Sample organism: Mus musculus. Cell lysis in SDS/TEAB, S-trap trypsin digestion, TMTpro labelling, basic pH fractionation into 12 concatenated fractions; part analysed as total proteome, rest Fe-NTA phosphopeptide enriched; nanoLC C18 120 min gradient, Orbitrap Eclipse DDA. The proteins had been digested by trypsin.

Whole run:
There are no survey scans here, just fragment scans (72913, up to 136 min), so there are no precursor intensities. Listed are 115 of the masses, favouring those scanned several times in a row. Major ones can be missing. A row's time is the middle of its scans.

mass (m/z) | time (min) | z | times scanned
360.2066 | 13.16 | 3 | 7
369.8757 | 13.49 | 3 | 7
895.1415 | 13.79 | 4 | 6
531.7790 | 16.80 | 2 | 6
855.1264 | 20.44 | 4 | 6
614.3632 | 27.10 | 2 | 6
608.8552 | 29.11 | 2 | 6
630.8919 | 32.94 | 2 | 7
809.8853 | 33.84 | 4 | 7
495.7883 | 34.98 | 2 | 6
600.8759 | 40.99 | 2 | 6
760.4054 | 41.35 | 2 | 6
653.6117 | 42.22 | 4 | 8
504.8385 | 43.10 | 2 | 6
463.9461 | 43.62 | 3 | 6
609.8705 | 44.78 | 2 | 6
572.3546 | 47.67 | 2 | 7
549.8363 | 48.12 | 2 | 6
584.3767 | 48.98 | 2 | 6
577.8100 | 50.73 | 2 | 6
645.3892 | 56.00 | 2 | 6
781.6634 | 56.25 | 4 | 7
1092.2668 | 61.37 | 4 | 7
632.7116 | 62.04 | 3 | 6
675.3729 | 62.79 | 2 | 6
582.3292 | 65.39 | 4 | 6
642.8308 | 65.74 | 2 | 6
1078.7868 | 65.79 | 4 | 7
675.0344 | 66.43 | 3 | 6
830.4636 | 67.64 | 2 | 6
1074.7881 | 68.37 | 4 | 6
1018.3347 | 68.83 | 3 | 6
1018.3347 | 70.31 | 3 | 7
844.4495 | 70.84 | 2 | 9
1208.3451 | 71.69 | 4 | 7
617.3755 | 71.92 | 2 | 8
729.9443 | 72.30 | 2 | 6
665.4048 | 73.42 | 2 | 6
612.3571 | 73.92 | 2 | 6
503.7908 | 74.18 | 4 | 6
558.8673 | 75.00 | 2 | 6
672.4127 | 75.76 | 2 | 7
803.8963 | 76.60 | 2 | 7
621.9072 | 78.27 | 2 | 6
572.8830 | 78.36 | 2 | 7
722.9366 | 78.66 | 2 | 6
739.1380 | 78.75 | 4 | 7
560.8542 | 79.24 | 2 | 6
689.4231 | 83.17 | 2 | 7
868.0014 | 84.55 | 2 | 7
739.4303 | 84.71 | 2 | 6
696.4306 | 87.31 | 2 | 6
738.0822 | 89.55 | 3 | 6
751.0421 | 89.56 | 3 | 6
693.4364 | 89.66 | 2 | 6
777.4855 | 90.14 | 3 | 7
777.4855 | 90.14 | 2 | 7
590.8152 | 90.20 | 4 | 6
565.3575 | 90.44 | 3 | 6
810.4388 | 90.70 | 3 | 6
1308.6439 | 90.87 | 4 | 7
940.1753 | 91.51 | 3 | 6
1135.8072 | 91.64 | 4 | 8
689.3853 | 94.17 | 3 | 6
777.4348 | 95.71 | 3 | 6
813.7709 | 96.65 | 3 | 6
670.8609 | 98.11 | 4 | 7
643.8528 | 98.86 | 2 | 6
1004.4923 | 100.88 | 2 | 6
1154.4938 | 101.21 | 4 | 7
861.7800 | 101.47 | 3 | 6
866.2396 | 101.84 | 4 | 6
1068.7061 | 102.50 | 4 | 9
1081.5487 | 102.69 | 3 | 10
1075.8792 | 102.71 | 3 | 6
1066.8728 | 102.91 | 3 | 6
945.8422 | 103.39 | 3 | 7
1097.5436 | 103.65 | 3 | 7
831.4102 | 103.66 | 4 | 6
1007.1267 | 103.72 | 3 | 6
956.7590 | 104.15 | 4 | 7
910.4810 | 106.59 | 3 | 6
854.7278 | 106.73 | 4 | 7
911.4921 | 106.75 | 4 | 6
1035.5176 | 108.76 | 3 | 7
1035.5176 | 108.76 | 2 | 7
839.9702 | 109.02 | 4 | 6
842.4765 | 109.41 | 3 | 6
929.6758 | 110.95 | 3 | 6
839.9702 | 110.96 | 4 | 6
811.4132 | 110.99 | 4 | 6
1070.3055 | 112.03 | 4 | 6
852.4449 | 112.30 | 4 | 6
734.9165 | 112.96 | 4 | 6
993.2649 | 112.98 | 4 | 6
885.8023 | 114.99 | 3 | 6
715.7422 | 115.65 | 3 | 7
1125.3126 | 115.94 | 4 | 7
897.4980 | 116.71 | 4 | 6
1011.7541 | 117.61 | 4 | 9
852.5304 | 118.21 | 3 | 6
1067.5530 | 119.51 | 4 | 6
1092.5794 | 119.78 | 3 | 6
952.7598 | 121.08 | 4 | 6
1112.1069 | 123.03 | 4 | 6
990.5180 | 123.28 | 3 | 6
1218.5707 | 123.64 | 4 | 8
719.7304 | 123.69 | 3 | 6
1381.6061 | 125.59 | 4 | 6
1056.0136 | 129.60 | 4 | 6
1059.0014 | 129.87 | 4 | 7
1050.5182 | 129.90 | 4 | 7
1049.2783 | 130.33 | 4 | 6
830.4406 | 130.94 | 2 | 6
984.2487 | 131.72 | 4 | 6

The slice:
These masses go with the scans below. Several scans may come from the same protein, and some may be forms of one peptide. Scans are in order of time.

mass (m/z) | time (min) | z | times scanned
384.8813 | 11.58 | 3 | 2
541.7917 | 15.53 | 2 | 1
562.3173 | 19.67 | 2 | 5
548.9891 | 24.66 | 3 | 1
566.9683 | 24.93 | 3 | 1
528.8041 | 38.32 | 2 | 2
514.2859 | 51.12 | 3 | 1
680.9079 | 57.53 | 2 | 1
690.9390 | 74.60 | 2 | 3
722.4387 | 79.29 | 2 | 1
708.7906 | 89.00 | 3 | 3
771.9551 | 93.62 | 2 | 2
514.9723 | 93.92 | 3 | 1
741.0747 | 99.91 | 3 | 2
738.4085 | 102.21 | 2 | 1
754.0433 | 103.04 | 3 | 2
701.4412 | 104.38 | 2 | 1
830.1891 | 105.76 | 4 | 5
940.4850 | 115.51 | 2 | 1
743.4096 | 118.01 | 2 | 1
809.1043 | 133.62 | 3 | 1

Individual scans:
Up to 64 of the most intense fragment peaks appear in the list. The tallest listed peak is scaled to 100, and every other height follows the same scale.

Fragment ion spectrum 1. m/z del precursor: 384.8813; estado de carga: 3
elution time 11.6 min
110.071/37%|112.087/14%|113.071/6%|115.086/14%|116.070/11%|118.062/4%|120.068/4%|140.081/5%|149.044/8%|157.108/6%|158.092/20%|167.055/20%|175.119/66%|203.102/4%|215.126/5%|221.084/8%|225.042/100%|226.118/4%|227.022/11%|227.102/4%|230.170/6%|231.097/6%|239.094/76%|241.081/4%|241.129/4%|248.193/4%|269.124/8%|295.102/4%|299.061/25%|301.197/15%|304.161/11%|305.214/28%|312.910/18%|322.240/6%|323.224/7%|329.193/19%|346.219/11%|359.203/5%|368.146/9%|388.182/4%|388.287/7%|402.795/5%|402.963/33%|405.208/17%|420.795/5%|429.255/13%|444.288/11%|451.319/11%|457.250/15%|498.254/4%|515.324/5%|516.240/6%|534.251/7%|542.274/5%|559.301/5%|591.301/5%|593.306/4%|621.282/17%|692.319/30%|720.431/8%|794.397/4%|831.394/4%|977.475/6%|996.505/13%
Fragment ions: [(175.12, "y(1)"), (304.16, "y(2)"), (405.21, "y(3)"), (534.25, "y(4)"), (621.28, "y(5)"), (692.32, "y(6)"), (157.11, "y(1)-H2O"), (158.09, "y(1)-NH3"), (388.18, "y(3)-NH3"), (516.24, "y(4)-H2O"), (515.32, "b(2)-NH3"), (112.09, "imm. R-NH3"), (305.21, "cleaved tag")]
Best match: (+304.21)-RASETER [0.99]

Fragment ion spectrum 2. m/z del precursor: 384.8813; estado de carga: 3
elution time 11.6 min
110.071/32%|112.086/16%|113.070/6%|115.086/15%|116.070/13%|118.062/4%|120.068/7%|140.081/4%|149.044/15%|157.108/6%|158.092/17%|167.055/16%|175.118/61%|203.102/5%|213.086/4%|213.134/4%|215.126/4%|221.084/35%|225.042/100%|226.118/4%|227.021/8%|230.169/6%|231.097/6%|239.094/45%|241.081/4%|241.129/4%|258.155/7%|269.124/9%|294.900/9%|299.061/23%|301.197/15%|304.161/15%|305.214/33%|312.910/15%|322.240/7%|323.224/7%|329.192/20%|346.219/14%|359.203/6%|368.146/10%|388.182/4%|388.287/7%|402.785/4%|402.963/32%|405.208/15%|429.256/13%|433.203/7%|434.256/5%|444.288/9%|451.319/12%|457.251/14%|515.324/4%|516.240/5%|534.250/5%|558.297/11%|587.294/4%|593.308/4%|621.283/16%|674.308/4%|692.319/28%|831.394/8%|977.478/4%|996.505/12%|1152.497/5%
The same precursor as scan 1 and at about the same time. The peaks in common include scan 1's y(1), y(2), y(3), y(4), y(5) and y(6).
Fragment ions: [(175.12, "y(1)"), (304.16, "y(2)"), (405.21, "y(3)"), (534.25, "y(4)"), (621.28, "y(5)"), (692.32, "y(6)"), (157.11, "y(1)-H2O"), (158.09, "y(1)-NH3"), (388.18, "y(3)-NH3"), (516.24, "y(4)-H2O"), (674.31, "y(6)-H2O"), (515.32, "b(2)-NH3"), (112.09, "imm. R-NH3"), (305.21, "cleaved tag")]
Best match: (+304.21)-RASETER [0.99]

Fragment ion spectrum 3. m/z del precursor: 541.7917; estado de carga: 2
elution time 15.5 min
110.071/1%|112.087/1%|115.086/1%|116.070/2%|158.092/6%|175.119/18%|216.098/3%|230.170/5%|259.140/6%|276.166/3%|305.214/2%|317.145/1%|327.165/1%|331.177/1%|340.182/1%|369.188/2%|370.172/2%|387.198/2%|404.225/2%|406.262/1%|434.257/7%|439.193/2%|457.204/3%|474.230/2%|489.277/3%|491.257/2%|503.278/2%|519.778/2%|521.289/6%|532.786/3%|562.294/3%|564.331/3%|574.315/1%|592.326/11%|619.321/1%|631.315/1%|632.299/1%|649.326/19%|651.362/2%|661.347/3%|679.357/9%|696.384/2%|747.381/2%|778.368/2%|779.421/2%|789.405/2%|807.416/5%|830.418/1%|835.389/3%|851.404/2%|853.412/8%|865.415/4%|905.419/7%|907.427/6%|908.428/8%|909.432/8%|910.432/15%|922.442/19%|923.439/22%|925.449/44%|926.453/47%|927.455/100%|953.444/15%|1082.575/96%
Fragment ions: [(175.12, "y(1)"), (276.17, "y(2)"), (404.23, "y(3)"), (491.26, "y(4)"), (562.29, "y(5)"), (649.33, "y(6)"), (434.26, "b(1)"), (521.29, "b(2)"), (592.33, "b(3)"), (679.36, "b(4)"), (807.42, "b(5)"), (158.09, "y(1)-NH3"), (259.14, "y(2)-NH3"), (387.20, "y(3)-NH3"), (474.23, "y(4)-NH3"), (631.32, "y(6)-H2O"), (632.30, "y(6)-NH3"), (503.28, "b(2)-H2O"), (574.32, "b(3)-H2O"), (661.35, "b(4)-H2O"), (789.41, "b(5)-H2O"), (406.26, "a(1)"), (564.33, "a(3)"), (651.36, "a(4)"), (779.42, "a(5)"), (532.79, "parent-H2O++"), (1082.58, "parent"), (317.15, "internal-SQT"), (112.09, "imm. R-NH3"), (305.21, "cleaved tag")]
Best match: (+304.21)-ESASQTR [0.99]

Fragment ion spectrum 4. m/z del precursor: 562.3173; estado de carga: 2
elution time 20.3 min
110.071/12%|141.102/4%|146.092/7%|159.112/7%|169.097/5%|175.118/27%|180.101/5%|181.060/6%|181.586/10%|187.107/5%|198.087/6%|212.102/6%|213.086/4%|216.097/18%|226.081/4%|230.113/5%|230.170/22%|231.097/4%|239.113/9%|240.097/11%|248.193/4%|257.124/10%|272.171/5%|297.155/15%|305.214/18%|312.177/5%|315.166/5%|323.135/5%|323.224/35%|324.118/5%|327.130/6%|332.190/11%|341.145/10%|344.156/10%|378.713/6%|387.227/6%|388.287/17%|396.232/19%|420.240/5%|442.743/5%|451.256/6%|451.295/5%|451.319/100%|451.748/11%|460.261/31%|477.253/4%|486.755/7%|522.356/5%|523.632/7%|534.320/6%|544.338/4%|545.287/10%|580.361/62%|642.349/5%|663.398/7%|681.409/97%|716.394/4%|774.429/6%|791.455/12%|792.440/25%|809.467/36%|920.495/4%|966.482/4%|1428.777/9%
Fragment ions: [(451.32, "y(1)"), (580.36, "y(2)"), (681.41, "y(3)"), (809.47, "y(4)"), (187.11, "b(2)"), (315.17, "b(3)"), (663.40, "y(3)-H2O"), (791.46, "y(4)-H2O"), (792.44, "y(4)-NH3"), (396.23, "y(4)-H2O++"), (920.50, "y(5)-NH3"), (460.26, "y(5)-H2O++"), (169.10, "b(2)-H2O"), (297.16, "b(3)-H2O"), (159.11, "a(2)"), (198.09, "internal-SQ-H2O"), (212.10, "internal-QT-H2O"), (213.09, "internal-TE-H2O"), (216.10, "internal-SQ"), (230.11, "internal-QT"), (231.10, "internal-TE"), (257.12, "internal-QQ"), (344.16, "internal-SQQ"), (305.21, "cleaved tag")]
Best match: VSQQTEK(+304.21) [0.98]

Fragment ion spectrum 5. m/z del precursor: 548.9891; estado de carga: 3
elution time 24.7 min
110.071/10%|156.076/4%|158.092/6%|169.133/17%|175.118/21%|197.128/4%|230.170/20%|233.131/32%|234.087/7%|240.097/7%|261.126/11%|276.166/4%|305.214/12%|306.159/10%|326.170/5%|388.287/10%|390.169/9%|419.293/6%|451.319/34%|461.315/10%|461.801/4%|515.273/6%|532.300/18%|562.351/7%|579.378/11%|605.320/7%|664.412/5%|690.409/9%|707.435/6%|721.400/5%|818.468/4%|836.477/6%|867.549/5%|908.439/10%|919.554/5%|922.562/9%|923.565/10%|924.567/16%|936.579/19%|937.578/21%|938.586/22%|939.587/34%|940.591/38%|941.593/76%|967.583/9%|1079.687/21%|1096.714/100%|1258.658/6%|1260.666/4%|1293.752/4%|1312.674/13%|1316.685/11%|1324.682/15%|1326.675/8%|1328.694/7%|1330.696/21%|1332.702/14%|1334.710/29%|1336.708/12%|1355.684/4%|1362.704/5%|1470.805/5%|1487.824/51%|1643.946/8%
Fragment ions: [(175.12, "y(1)"), (908.44, "y(9)"), (461.80, "b(3)++"), (158.09, "y(1)-NH3"), (305.21, "cleaved tag")]
Best match: (+304.21)-K(+304.21)ANSTTTASR [0.90]

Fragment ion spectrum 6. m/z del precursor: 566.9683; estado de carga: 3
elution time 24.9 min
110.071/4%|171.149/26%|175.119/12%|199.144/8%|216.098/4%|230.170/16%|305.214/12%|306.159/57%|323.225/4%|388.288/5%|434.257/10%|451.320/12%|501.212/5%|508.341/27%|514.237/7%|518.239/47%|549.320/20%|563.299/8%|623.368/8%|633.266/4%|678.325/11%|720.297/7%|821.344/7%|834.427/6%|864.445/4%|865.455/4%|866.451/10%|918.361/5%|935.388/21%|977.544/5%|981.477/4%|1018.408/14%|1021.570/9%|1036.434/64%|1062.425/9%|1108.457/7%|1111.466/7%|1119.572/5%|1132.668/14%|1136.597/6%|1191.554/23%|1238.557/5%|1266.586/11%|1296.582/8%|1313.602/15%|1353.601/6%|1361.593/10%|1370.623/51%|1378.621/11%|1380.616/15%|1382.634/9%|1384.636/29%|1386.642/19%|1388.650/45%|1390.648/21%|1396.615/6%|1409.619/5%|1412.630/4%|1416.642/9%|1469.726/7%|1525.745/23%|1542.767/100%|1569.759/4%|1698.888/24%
Fragment ions: [(451.32, "y(1)"), (508.34, "y(2)"), (623.37, "y(3)"), (1021.57, "y(6)"), (1136.60, "y(7)"), (434.26, "b(1)"), (563.30, "b(2)"), (678.33, "b(3)"), (834.43, "b(4)"), (1191.55, "b(7)"), (1119.57, "y(7)-NH3"), (1698.89, "parent"), (305.21, "cleaved tag")]
Best match: (+304.21)-EEDRNQDGK(+304.21) [0.90]

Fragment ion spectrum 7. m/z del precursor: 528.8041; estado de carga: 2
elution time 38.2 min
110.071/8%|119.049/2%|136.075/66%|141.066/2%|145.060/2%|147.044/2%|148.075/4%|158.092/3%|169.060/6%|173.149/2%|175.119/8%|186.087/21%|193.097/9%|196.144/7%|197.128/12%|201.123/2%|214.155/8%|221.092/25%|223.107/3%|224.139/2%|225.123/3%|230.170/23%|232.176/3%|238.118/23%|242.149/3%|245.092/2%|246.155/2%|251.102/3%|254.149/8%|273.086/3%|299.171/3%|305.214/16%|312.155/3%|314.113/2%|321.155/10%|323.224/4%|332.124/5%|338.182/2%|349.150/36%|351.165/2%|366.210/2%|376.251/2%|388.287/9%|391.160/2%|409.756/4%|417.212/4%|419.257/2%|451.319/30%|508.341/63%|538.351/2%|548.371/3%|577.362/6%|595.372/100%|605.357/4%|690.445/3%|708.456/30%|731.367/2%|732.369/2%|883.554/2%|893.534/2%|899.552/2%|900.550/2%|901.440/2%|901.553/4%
Fragment ions: [(451.32, "y(1)"), (508.34, "y(2)"), (595.37, "y(3)"), (708.46, "y(4)"), (893.53, "y(6)"), (221.09, "b(2)"), (349.15, "b(3)"), (577.36, "y(3)-H2O"), (690.45, "y(4)-H2O"), (409.76, "y(5)-H2O++"), (332.12, "b(3)-NH3"), (193.10, "a(2)"), (321.16, "a(3)"), (145.06, "internal-SG"), (158.09, "internal-GQ-CO"), (186.09, "internal-GQ"), (201.12, "internal-LS"), (214.16, "internal-QL-CO"), (242.15, "internal-QL"), (299.17, "internal-GQL"), (136.08, "imm. Y"), (305.21, "cleaved tag")]
Best match: YGQLSGK(+304.21) [0.99]

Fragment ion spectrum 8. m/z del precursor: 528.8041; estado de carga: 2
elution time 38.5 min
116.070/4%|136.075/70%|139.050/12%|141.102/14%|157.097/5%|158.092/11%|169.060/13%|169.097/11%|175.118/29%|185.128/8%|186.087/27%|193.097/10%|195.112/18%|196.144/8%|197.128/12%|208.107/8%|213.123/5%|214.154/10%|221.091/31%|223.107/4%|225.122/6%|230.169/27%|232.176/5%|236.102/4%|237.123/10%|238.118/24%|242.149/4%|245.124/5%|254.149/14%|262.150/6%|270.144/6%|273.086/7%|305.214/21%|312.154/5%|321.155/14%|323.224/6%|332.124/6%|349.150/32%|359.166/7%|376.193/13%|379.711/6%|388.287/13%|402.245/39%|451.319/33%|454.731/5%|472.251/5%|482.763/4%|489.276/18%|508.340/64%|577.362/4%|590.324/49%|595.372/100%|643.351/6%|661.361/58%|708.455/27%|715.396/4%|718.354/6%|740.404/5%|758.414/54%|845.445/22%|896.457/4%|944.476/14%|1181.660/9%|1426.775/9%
Same precursor as scan 7 and at about the same time. Recurring here: scan 7's b(2), b(3), y(1), y(2), y(3) and y(4).
Fragment ions: [(451.32, "y(1)"), (508.34, "y(2)"), (595.37, "y(3)"), (708.46, "y(4)"), (221.09, "b(2)"), (349.15, "b(3)"), (577.36, "y(3)-H2O"), (332.12, "b(3)-NH3"), (193.10, "a(2)"), (321.16, "a(3)"), (136.08, "imm. Y"), (305.21, "cleaved tag")]
Best match: YGQLSGK(+304.21) [0.98]

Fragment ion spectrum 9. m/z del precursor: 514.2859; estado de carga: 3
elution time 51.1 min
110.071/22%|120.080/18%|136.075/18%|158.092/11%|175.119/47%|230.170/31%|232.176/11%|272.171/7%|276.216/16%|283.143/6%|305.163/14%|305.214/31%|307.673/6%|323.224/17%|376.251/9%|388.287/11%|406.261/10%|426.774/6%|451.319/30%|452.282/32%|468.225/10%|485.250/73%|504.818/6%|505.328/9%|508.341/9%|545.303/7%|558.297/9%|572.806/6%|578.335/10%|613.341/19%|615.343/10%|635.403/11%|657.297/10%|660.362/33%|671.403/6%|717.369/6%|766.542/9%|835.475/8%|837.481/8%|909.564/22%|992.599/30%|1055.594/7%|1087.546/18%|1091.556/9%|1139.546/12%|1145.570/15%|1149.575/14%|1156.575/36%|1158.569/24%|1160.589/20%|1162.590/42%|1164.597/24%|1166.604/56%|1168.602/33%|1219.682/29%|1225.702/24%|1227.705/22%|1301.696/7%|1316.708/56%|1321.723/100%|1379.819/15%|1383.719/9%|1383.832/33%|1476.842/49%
Fragment ions: [(175.12, "y(1)"), (485.25, "y(3)"), (657.30, "y(5)"), (545.30, "y(6)++"), (158.09, "y(1)-NH3"), (305.16, "y(2)-NH3"), (468.23, "y(3)-NH3"), (992.60, "b(4)-CH4SO"), (120.08, "imm. F"), (136.08, "imm. Y"), (305.21, "cleaved tag")]
Best match: (+304.21)-M(+15.99)K(+304.21)GDYFR [0.95]

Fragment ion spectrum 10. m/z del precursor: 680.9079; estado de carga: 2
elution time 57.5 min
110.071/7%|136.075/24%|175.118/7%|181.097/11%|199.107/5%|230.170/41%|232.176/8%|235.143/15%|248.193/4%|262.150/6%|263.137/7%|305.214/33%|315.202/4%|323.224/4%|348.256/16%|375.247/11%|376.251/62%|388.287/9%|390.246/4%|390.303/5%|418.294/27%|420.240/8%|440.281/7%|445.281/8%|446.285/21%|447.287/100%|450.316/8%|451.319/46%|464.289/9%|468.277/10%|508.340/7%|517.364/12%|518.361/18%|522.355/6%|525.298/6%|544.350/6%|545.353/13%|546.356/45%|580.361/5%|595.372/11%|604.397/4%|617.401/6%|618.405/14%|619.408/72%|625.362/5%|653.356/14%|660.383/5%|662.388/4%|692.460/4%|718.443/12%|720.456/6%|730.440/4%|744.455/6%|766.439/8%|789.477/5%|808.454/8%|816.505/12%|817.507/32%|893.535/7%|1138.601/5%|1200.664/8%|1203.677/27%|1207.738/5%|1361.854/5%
Against scan 7, the neutral mass is about 304.21 Da heavier. Shared peaks include scan 7's y(1), y(2), y(3) and y(6). Moved by the same mass: that scan's b(2) to 525.30, b(3) to 653.36.
Fragment ions: [(451.32, "y(1)"), (508.34, "y(2)"), (595.37, "y(3)"), (893.54, "y(6)"), (468.28, "b(1)"), (525.30, "b(2)"), (653.36, "b(3)"), (766.44, "b(4)"), (440.28, "a(1)"), (625.36, "a(3)"), (136.08, "imm. Y"), (305.21, "cleaved tag")]
Best match: (+304.21)-YGQLSGK(+304.21) [0.99]

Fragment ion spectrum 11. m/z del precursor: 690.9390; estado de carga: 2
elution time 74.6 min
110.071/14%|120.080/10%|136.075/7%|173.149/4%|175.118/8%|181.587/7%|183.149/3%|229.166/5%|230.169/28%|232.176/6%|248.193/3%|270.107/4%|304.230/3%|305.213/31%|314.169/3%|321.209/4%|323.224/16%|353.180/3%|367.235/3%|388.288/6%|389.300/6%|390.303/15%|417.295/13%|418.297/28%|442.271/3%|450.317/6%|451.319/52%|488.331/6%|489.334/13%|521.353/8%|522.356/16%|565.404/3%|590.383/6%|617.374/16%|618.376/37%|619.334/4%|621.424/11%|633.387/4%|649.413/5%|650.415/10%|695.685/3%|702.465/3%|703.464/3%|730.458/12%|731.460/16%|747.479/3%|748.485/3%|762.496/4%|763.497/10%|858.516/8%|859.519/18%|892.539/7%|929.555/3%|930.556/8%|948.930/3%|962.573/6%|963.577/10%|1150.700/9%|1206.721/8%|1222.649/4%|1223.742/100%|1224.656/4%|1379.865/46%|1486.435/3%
Fragment ions: [(451.32, "y(1)"), (522.36, "y(2)"), (650.42, "y(3)"), (763.50, "y(4)"), (892.54, "y(5)"), (963.58, "y(6)"), (418.30, "b(1)"), (489.33, "b(2)"), (618.38, "b(3)"), (731.46, "b(4)"), (859.52, "b(5)"), (930.56, "b(6)"), (633.39, "y(3)-NH3"), (390.30, "a(1)"), (590.38, "a(3)"), (703.46, "a(4)"), (314.17, "internal-AEL"), (305.21, "cleaved tag")]
Best match: (+304.21)-LAELQAK(+304.21) [0.99]

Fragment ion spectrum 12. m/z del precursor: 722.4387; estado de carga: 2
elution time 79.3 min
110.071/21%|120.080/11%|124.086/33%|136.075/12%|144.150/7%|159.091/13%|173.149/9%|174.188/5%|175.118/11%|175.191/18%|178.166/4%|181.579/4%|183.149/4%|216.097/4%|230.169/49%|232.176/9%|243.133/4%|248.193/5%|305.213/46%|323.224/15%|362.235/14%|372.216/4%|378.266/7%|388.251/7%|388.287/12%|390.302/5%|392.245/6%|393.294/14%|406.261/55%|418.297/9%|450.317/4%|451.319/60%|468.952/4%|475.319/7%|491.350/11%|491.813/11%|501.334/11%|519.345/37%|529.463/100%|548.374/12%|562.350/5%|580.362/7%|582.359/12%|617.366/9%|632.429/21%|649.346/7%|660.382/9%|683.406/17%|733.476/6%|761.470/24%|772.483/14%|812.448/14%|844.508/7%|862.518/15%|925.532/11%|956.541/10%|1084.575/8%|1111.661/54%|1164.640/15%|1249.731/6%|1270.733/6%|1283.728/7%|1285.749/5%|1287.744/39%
Fragment ions: [(451.32, "y(1)"), (582.36, "y(2)"), (683.41, "y(3)"), (812.45, "y(4)"), (925.53, "y(5)"), (406.26, "b(1)"), (519.35, "b(2)"), (632.43, "b(3)"), (761.47, "b(4)"), (862.52, "b(5)"), (501.33, "b(2)-H2O"), (844.51, "b(5)-H2O"), (378.27, "a(1)"), (491.35, "a(2)"), (733.48, "a(4)"), (305.21, "cleaved tag")]
Best match: (+304.21)-TIIETMK(+304.21) [0.99]

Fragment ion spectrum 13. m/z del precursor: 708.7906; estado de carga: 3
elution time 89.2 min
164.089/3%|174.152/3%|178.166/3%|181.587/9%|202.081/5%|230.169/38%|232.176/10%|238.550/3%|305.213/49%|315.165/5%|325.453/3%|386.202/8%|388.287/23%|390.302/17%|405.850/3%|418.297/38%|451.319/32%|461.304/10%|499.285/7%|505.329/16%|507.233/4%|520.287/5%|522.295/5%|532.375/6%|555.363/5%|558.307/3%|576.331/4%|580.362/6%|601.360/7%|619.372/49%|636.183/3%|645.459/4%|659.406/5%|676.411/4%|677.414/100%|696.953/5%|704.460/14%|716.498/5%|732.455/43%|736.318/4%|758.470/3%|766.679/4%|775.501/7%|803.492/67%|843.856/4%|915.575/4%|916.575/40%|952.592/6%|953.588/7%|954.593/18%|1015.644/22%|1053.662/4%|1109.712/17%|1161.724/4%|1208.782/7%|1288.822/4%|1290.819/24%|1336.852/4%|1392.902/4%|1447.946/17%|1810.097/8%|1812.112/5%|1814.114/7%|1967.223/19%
Fragment ions: [(451.32, "y(1)"), (580.36, "y(2)"), (677.41, "y(3)"), (1109.71, "y(4)"), (555.36, "y(4)++"), (1208.78, "y(5)"), (1392.90, "y(7)"), (696.95, "y(7)++"), (418.30, "b(1)"), (505.33, "b(2)"), (619.37, "b(3)"), (732.46, "b(4)"), (803.49, "b(5)"), (916.58, "b(6)"), (1015.64, "b(7)"), (1447.95, "b(8)"), (659.41, "y(3)-H2O"), (601.36, "b(3)-H2O"), (390.30, "a(1)"), (704.46, "a(4)"), (775.50, "a(5)"), (202.08, "internal-SN"), (315.17, "internal-SNL"), (386.20, "internal-SNLA"), (532.38, "internal-VK(+304.21)"), (645.46, "internal-LVK(+304.21)"), (716.50, "internal-ALVK(+304.21)"), (758.47, "internal-VK(+304.21)PE"), (305.21, "cleaved tag")]
Best match: (+304.21)-LSNLALVK(+304.21)PEK(+304.21) [0.99]

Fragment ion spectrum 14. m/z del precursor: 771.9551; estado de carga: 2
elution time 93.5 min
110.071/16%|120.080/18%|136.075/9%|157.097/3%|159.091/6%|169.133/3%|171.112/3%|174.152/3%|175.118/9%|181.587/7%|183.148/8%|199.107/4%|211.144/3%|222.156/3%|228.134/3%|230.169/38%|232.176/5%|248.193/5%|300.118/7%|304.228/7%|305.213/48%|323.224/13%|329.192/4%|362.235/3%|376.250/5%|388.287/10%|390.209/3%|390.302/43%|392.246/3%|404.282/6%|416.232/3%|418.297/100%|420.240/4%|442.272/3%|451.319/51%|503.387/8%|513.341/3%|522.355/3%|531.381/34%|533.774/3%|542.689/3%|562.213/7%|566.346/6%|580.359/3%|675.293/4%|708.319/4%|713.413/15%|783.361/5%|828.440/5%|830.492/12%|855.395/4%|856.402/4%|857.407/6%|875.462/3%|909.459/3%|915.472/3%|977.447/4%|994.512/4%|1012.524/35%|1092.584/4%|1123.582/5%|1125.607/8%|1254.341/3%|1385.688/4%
Fragment ions: [(451.32, "y(1)"), (566.35, "y(2)"), (713.41, "y(3)"), (828.44, "y(4)"), (915.47, "y(5)"), (1012.52, "y(6)"), (1125.61, "y(7)"), (418.30, "b(1)"), (531.38, "b(2)"), (830.49, "b(5)"), (1092.58, "b(7)"), (994.51, "y(6)-H2O"), (390.30, "a(1)"), (503.39, "a(2)"), (183.15, "internal-LP-CO"), (211.14, "internal-LP"), (300.12, "internal-PSD"), (562.21, "internal-PSDFD"), (120.08, "imm. F"), (305.21, "cleaved tag")]
Best match: (+304.21)-LLPSDFDK(+304.21) [0.99]

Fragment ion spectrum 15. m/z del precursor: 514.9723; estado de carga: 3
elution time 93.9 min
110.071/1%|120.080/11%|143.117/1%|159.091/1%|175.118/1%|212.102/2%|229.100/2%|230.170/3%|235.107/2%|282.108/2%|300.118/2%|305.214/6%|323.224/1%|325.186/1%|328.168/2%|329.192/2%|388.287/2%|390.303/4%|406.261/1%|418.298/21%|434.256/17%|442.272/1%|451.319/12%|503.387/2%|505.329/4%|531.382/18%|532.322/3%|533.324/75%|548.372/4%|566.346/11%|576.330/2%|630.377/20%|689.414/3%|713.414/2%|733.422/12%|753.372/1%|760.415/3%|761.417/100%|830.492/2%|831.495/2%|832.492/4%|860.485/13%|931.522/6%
Same neutral mass as scan 14, at another charge and at about the same time. Shared peaks include that scan's b(1), b(2), b(5), y(1), y(2) and y(3).
Fragment ions: [(451.32, "y(1)"), (566.35, "y(2)"), (713.41, "y(3)"), (418.30, "b(1)"), (531.38, "b(2)"), (830.49, "b(5)"), (390.30, "a(1)"), (503.39, "a(2)"), (282.11, "internal-PSD-H2O"), (300.12, "internal-PSD"), (120.08, "imm. F"), (305.21, "cleaved tag")]
Best match: (+304.21)-LLPSDFDK(+304.21) [0.99]

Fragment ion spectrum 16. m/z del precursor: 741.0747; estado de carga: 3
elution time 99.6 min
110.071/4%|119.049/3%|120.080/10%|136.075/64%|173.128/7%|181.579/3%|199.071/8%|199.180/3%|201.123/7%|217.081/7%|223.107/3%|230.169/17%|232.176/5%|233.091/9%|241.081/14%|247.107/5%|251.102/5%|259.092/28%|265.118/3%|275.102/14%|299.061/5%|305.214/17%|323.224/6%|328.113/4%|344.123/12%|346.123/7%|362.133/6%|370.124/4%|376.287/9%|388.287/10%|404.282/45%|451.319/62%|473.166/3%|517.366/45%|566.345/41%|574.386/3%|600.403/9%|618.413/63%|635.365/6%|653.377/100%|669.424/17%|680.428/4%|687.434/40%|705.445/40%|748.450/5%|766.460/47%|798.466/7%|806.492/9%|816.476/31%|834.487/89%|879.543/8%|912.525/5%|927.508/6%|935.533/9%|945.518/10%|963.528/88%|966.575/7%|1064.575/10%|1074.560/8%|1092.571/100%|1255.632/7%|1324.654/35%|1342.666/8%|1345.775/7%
Fragment ions: [(451.32, "y(1)"), (566.35, "y(2)"), (653.38, "y(3)"), (766.46, "y(4)"), (879.54, "y(5)"), (966.58, "y(6)"), (404.28, "b(1)"), (517.37, "b(2)"), (618.41, "b(3)"), (705.45, "b(4)"), (834.49, "b(5)"), (963.53, "b(6)"), (1092.57, "b(7)"), (1255.63, "b(8)"), (1342.67, "b(9)"), (635.37, "y(3)-H2O"), (748.45, "y(4)-H2O"), (600.40, "b(3)-H2O"), (687.43, "b(4)-H2O"), (816.48, "b(5)-H2O"), (945.52, "b(6)-H2O"), (1074.56, "b(7)-H2O"), (1324.65, "b(9)-H2O"), (376.29, "a(1)"), (806.49, "a(5)"), (935.53, "a(6)"), (1064.58, "a(7)"), (173.13, "internal-SL-CO"), (199.07, "internal-SE-H2O"), (201.12, "internal-SL"), (217.08, "internal-SE"), (223.11, "internal-YS-CO"), (233.09, "internal-YS-H2O"), (241.08, "internal-EE-H2O"), (251.10, "internal-YS"), (259.09, "internal-EE"), (328.11, "internal-SEE-H2O"), (346.12, "internal-SEE"), (136.08, "imm. Y"), (305.21, "cleaved tag")]
Best match: (+304.21)-VLTSEEEYSLLSDK(+304.21) [0.99]

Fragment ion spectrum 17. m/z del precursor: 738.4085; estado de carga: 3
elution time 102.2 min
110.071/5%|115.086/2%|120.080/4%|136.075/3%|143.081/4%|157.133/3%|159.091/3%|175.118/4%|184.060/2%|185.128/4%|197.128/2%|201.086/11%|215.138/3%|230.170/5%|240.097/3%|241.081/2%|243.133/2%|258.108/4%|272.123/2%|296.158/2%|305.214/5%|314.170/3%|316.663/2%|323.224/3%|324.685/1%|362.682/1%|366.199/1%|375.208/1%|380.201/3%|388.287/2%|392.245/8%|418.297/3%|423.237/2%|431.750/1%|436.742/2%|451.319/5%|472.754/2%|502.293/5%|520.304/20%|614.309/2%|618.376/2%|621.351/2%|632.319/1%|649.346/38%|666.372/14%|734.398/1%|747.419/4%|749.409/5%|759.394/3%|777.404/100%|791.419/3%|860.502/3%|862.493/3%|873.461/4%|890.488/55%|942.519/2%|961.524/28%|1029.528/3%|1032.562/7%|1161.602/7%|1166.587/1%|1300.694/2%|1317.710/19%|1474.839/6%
Fragment ions: none
Best match: unidentified
Seems to contain ions of: (+304.21)-ELAELWHNQEELLQR [z=3] - y(1) 175.12, b(3) 618.38, b(4) 747.42, b(5) 860.50, y(8) 1029.53, y(9) 1166.59

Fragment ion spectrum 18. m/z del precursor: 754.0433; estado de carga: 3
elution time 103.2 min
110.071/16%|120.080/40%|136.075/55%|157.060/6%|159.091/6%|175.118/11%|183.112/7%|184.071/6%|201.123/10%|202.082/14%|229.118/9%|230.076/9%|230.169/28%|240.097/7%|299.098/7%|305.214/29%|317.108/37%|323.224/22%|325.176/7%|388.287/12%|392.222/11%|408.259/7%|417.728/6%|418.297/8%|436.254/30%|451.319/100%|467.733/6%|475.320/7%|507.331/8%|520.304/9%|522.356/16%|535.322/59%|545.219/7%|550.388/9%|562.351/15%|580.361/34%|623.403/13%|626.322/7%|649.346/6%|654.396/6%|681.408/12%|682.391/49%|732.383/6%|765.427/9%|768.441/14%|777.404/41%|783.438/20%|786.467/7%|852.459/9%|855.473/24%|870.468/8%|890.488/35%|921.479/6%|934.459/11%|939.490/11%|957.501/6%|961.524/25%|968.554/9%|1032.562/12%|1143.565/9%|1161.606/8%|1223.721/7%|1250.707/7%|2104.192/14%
Fragment ions: [(451.32, "y(1)"), (580.36, "y(2)"), (681.41, "y(3)"), (768.44, "y(4)"), (855.47, "y(5)"), (968.55, "y(6)"), (202.08, "b(2)"), (317.11, "b(3)"), (545.22, "b(5)"), (562.35, "y(2)-H2O"), (184.07, "b(2)-H2O"), (299.10, "b(3)-H2O"), (120.08, "imm. F"), (305.21, "cleaved tag")]
Best match: SNDIDLEGFDSVISSTEK(+304.21) [0.99]

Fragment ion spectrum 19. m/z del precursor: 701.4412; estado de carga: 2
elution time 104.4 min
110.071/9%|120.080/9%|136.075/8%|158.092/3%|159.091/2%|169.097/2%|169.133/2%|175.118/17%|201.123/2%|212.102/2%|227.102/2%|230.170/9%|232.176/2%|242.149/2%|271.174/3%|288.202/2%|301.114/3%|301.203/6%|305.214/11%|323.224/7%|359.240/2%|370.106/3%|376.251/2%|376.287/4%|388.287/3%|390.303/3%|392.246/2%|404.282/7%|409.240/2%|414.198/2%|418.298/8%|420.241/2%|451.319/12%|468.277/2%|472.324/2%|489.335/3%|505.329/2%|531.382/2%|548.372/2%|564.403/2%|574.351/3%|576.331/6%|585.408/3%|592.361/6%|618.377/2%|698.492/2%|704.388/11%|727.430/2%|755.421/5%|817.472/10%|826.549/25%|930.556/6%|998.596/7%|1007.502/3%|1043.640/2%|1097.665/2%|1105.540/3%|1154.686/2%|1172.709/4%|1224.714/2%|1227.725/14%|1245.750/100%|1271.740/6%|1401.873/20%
Fragment ions: [(175.12, "y(1)"), (288.20, "y(2)"), (359.24, "y(3)"), (472.32, "y(4)"), (585.41, "y(5)"), (698.49, "y(6)"), (826.55, "y(7)"), (998.60, "y(9)"), (404.28, "b(1)"), (576.33, "b(3)"), (704.39, "b(4)"), (817.47, "b(5)"), (930.56, "b(6)"), (1043.64, "b(7)"), (158.09, "y(1)-NH3"), (271.17, "y(2)-NH3"), (376.29, "a(1)"), (1401.87, "parent"), (301.11, "internal-GDQ"), (414.20, "internal-GDQI"), (305.21, "cleaved tag")]
Best match: (+304.21)-VGDQILLAIR [0.99]

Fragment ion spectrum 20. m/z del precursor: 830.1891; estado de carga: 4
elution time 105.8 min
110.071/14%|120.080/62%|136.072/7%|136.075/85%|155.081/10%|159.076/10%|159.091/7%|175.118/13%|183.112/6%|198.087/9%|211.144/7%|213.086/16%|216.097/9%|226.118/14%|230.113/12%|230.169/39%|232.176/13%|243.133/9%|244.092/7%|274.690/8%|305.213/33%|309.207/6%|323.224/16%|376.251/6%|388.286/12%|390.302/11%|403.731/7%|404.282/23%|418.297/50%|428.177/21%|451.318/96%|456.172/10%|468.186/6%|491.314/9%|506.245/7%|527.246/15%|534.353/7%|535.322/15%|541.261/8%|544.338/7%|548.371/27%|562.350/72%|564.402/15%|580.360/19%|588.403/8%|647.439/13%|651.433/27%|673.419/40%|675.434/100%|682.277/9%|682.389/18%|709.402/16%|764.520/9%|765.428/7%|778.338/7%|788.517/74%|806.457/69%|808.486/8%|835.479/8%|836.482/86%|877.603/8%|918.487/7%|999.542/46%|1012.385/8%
Fragment ions: [(451.32, "y(1)"), (580.36, "y(2)"), (709.40, "y(3)"), (806.46, "y(4)"), (403.73, "y(4)++"), (404.28, "b(1)"), (491.31, "b(2)"), (562.35, "b(3)"), (675.43, "b(4)"), (788.52, "b(5)"), (544.34, "b(3)-H2O"), (534.35, "a(3)"), (647.44, "a(4)"), (226.12, "internal-PGA"), (428.18, "internal-PSNE"), (456.17, "internal-PDNE"), (527.25, "internal-PSNEV"), (120.08, "imm. F"), (305.21, "cleaved tag")]
Best match: (+304.21)-VSAILPGAPDNELPSNEVFQEPEEK(+304.21) [0.90]

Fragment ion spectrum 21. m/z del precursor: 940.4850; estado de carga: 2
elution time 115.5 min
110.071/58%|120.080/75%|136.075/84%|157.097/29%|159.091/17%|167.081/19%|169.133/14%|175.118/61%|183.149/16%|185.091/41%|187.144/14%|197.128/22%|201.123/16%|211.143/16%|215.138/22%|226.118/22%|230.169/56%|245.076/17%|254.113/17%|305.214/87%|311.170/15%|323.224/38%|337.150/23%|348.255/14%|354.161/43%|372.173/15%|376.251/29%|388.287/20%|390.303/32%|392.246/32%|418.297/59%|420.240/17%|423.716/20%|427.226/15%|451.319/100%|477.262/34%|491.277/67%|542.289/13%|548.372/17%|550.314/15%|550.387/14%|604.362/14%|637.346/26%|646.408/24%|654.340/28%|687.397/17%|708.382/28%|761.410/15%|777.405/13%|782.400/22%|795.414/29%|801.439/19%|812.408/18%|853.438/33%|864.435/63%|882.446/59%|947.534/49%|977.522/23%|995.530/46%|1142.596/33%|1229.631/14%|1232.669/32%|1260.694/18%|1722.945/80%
Fragment ions: [(392.25, "b(1)"), (550.31, "b(3)"), (637.35, "b(4)"), (708.38, "b(5)"), (795.41, "b(6)"), (882.45, "b(7)"), (995.53, "b(8)"), (1142.60, "b(9)"), (1229.63, "b(10)"), (777.41, "b(6)-H2O"), (864.44, "b(7)-H2O"), (977.52, "b(8)-H2O"), (120.08, "imm. F"), (305.21, "cleaved tag")]
Best match: (+304.21)-SASSASSLFSPSSTLF [0.99]

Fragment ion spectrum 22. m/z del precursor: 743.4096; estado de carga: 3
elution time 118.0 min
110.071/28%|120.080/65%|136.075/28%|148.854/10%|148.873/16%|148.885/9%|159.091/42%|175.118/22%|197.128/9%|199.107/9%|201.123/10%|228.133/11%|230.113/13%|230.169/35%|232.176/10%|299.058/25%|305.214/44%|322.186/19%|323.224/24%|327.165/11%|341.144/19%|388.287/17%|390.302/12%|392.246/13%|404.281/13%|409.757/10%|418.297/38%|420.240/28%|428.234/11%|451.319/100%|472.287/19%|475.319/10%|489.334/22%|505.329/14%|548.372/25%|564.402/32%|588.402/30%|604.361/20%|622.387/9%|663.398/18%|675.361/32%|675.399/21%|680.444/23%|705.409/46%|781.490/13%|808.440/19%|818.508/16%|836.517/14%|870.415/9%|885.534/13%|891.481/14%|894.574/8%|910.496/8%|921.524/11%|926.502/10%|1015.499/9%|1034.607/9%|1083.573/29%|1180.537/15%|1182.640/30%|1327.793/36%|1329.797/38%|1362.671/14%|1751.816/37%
Fragment ions: [(175.12, "y(1)"), (472.29, "y(4)"), (1180.54, "y(9)"), (418.30, "b(1)"), (489.33, "b(2)"), (588.40, "b(3)"), (836.52, "b(5)"), (228.13, "y(4)-NH3++"), (818.51, "b(5)-H2O"), (390.30, "a(1)"), (120.08, "imm. F"), (136.08, "imm. Y"), (305.21, "cleaved tag")]
Best match: (+304.21)-LAVFTVLC(+57.02)EQYQPSLR [0.99]

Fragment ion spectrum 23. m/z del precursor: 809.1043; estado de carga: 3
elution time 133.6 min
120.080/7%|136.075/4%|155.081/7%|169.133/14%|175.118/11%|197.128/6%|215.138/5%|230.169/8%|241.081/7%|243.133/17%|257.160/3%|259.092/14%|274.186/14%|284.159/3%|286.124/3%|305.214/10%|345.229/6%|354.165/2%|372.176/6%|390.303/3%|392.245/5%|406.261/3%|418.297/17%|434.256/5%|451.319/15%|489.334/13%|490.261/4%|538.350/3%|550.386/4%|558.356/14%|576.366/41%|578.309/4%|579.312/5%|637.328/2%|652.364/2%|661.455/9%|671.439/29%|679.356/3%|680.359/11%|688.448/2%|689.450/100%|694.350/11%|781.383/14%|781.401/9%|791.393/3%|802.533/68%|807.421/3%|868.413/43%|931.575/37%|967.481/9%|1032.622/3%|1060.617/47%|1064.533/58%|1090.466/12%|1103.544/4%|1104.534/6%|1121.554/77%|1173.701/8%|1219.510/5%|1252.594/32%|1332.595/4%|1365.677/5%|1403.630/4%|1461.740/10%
Fragment ions: [(175.12, "y(1)"), (274.19, "y(2)"), (490.26, "y(4)"), (637.33, "y(5)"), (694.35, "y(6)"), (781.38, "y(7)"), (868.41, "y(8)"), (967.48, "y(9)"), (1064.53, "y(10)"), (1121.55, "y(11)"), (1252.59, "y(12)"), (1365.68, "y(13)"), (418.30, "b(1)"), (489.33, "b(2)"), (576.37, "b(3)"), (689.45, "b(4)"), (802.53, "b(5)"), (931.58, "b(6)"), (1060.62, "b(7)"), (1173.70, "b(8)"), (257.16, "y(2)-NH3"), (1103.54, "y(11)-H2O"), (1104.53, "y(11)-NH3"), (558.36, "b(3)-H2O"), (671.44, "b(4)-H2O"), (390.30, "a(1)"), (661.46, "a(4)"), (1032.62, "a(7)"), (155.08, "internal-GP"), (169.13, "internal-PV-CO"), (197.13, "internal-PV"), (215.14, "internal-LE-CO"), (241.08, "internal-EE-H2O"), (243.13, "internal-LE"), (259.09, "internal-EE"), (284.16, "internal-PVS"), (354.17, "internal-LEE-H2O"), (372.18, "internal-LEE"), (120.08, "imm. F"), (305.21, "cleaved tag")]
Best match: (+304.21)-LASILEELMGPVSSGFSEVR [0.99]

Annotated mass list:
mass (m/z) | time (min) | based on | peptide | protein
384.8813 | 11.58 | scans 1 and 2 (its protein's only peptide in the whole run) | (+304.21)-RASETER | Mcoln1 (rests on one peptide)
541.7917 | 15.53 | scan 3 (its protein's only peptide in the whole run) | (+304.21)-ESASQTR | Crlf3 (rests on one peptide)
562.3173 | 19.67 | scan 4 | VSQQTEK(+304.21) | Pdcd5
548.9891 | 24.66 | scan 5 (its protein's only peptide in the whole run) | (+304.21)-K(+304.21)ANSTTTASR | Brd3 (rests on one peptide)
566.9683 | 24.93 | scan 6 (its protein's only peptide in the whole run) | (+304.21)-EEDRNQDGK(+304.21) | Tmem231 (rests on one peptide)
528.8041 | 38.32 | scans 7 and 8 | YGQLSGK(+304.21) | Pdcd5
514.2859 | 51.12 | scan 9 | (+304.21)-M(+15.99)K(+304.21)GDYFR | Ywhab (or a close relative)
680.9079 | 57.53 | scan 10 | (+304.21)-YGQLSGK(+304.21) | Pdcd5
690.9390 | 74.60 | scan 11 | (+304.21)-LAELQAK(+304.21) | Pdcd5
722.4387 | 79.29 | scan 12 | (+304.21)-TIIETMK(+304.21) | Sh3kbp1
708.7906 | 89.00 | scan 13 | (+304.21)-LSNLALVK(+304.21)PEK(+304.21) | Pdcd5
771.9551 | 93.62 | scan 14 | (+304.21)-LLPSDFDK(+304.21) | Sh3kbp1
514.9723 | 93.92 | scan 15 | (+304.21)-LLPSDFDK(+304.21) | Sh3kbp1
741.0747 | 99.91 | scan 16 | (+304.21)-VLTSEEEYSLLSDK(+304.21) | Niban1
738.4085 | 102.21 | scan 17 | unknown | -
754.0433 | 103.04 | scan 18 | SNDIDLEGFDSVISSTEK(+304.21) | Sh3kbp1
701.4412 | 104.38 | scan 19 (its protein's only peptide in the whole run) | (+304.21)-VGDQILLAIR | Mrpl14 (rests on one peptide)
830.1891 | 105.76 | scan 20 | (+304.21)-VSAILPGAPDNELPSNEVFQEPEEK(+304.21) | Niban1
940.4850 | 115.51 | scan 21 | (+304.21)-SASSASSLFSPSSTLF | Pum1
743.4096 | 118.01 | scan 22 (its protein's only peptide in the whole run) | (+304.21)-LAVFTVLC(+57.02)EQYQPSLR | Get4 (rests on one peptide)
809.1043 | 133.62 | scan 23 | (+304.21)-LASILEELMGPVSSGFSEVR | Niban1

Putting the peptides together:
- Scans 4, 7, 8, 10, 11 and 13: 4 peptides of Programmed cell death protein 5 (Pdcd5, P56812). These scans cover residues 14-20, 56-66, 80-86 and 99-105 of its 126 residues.
- Scans 12, 14, 15 and 18: 3 peptides of SH3 domain-containing kinase-binding protein 1 (Sh3kbp1, Q8R550). These scans cover residues 369-376, 502-519 and 665-671 of its 709 residues.
- Scans 16, 20 and 23: 3 peptides of Protein Niban 1 (Niban1, Q3UW53). These scans cover residues 125-138, 346-365 and 600-624 of its 926 residues.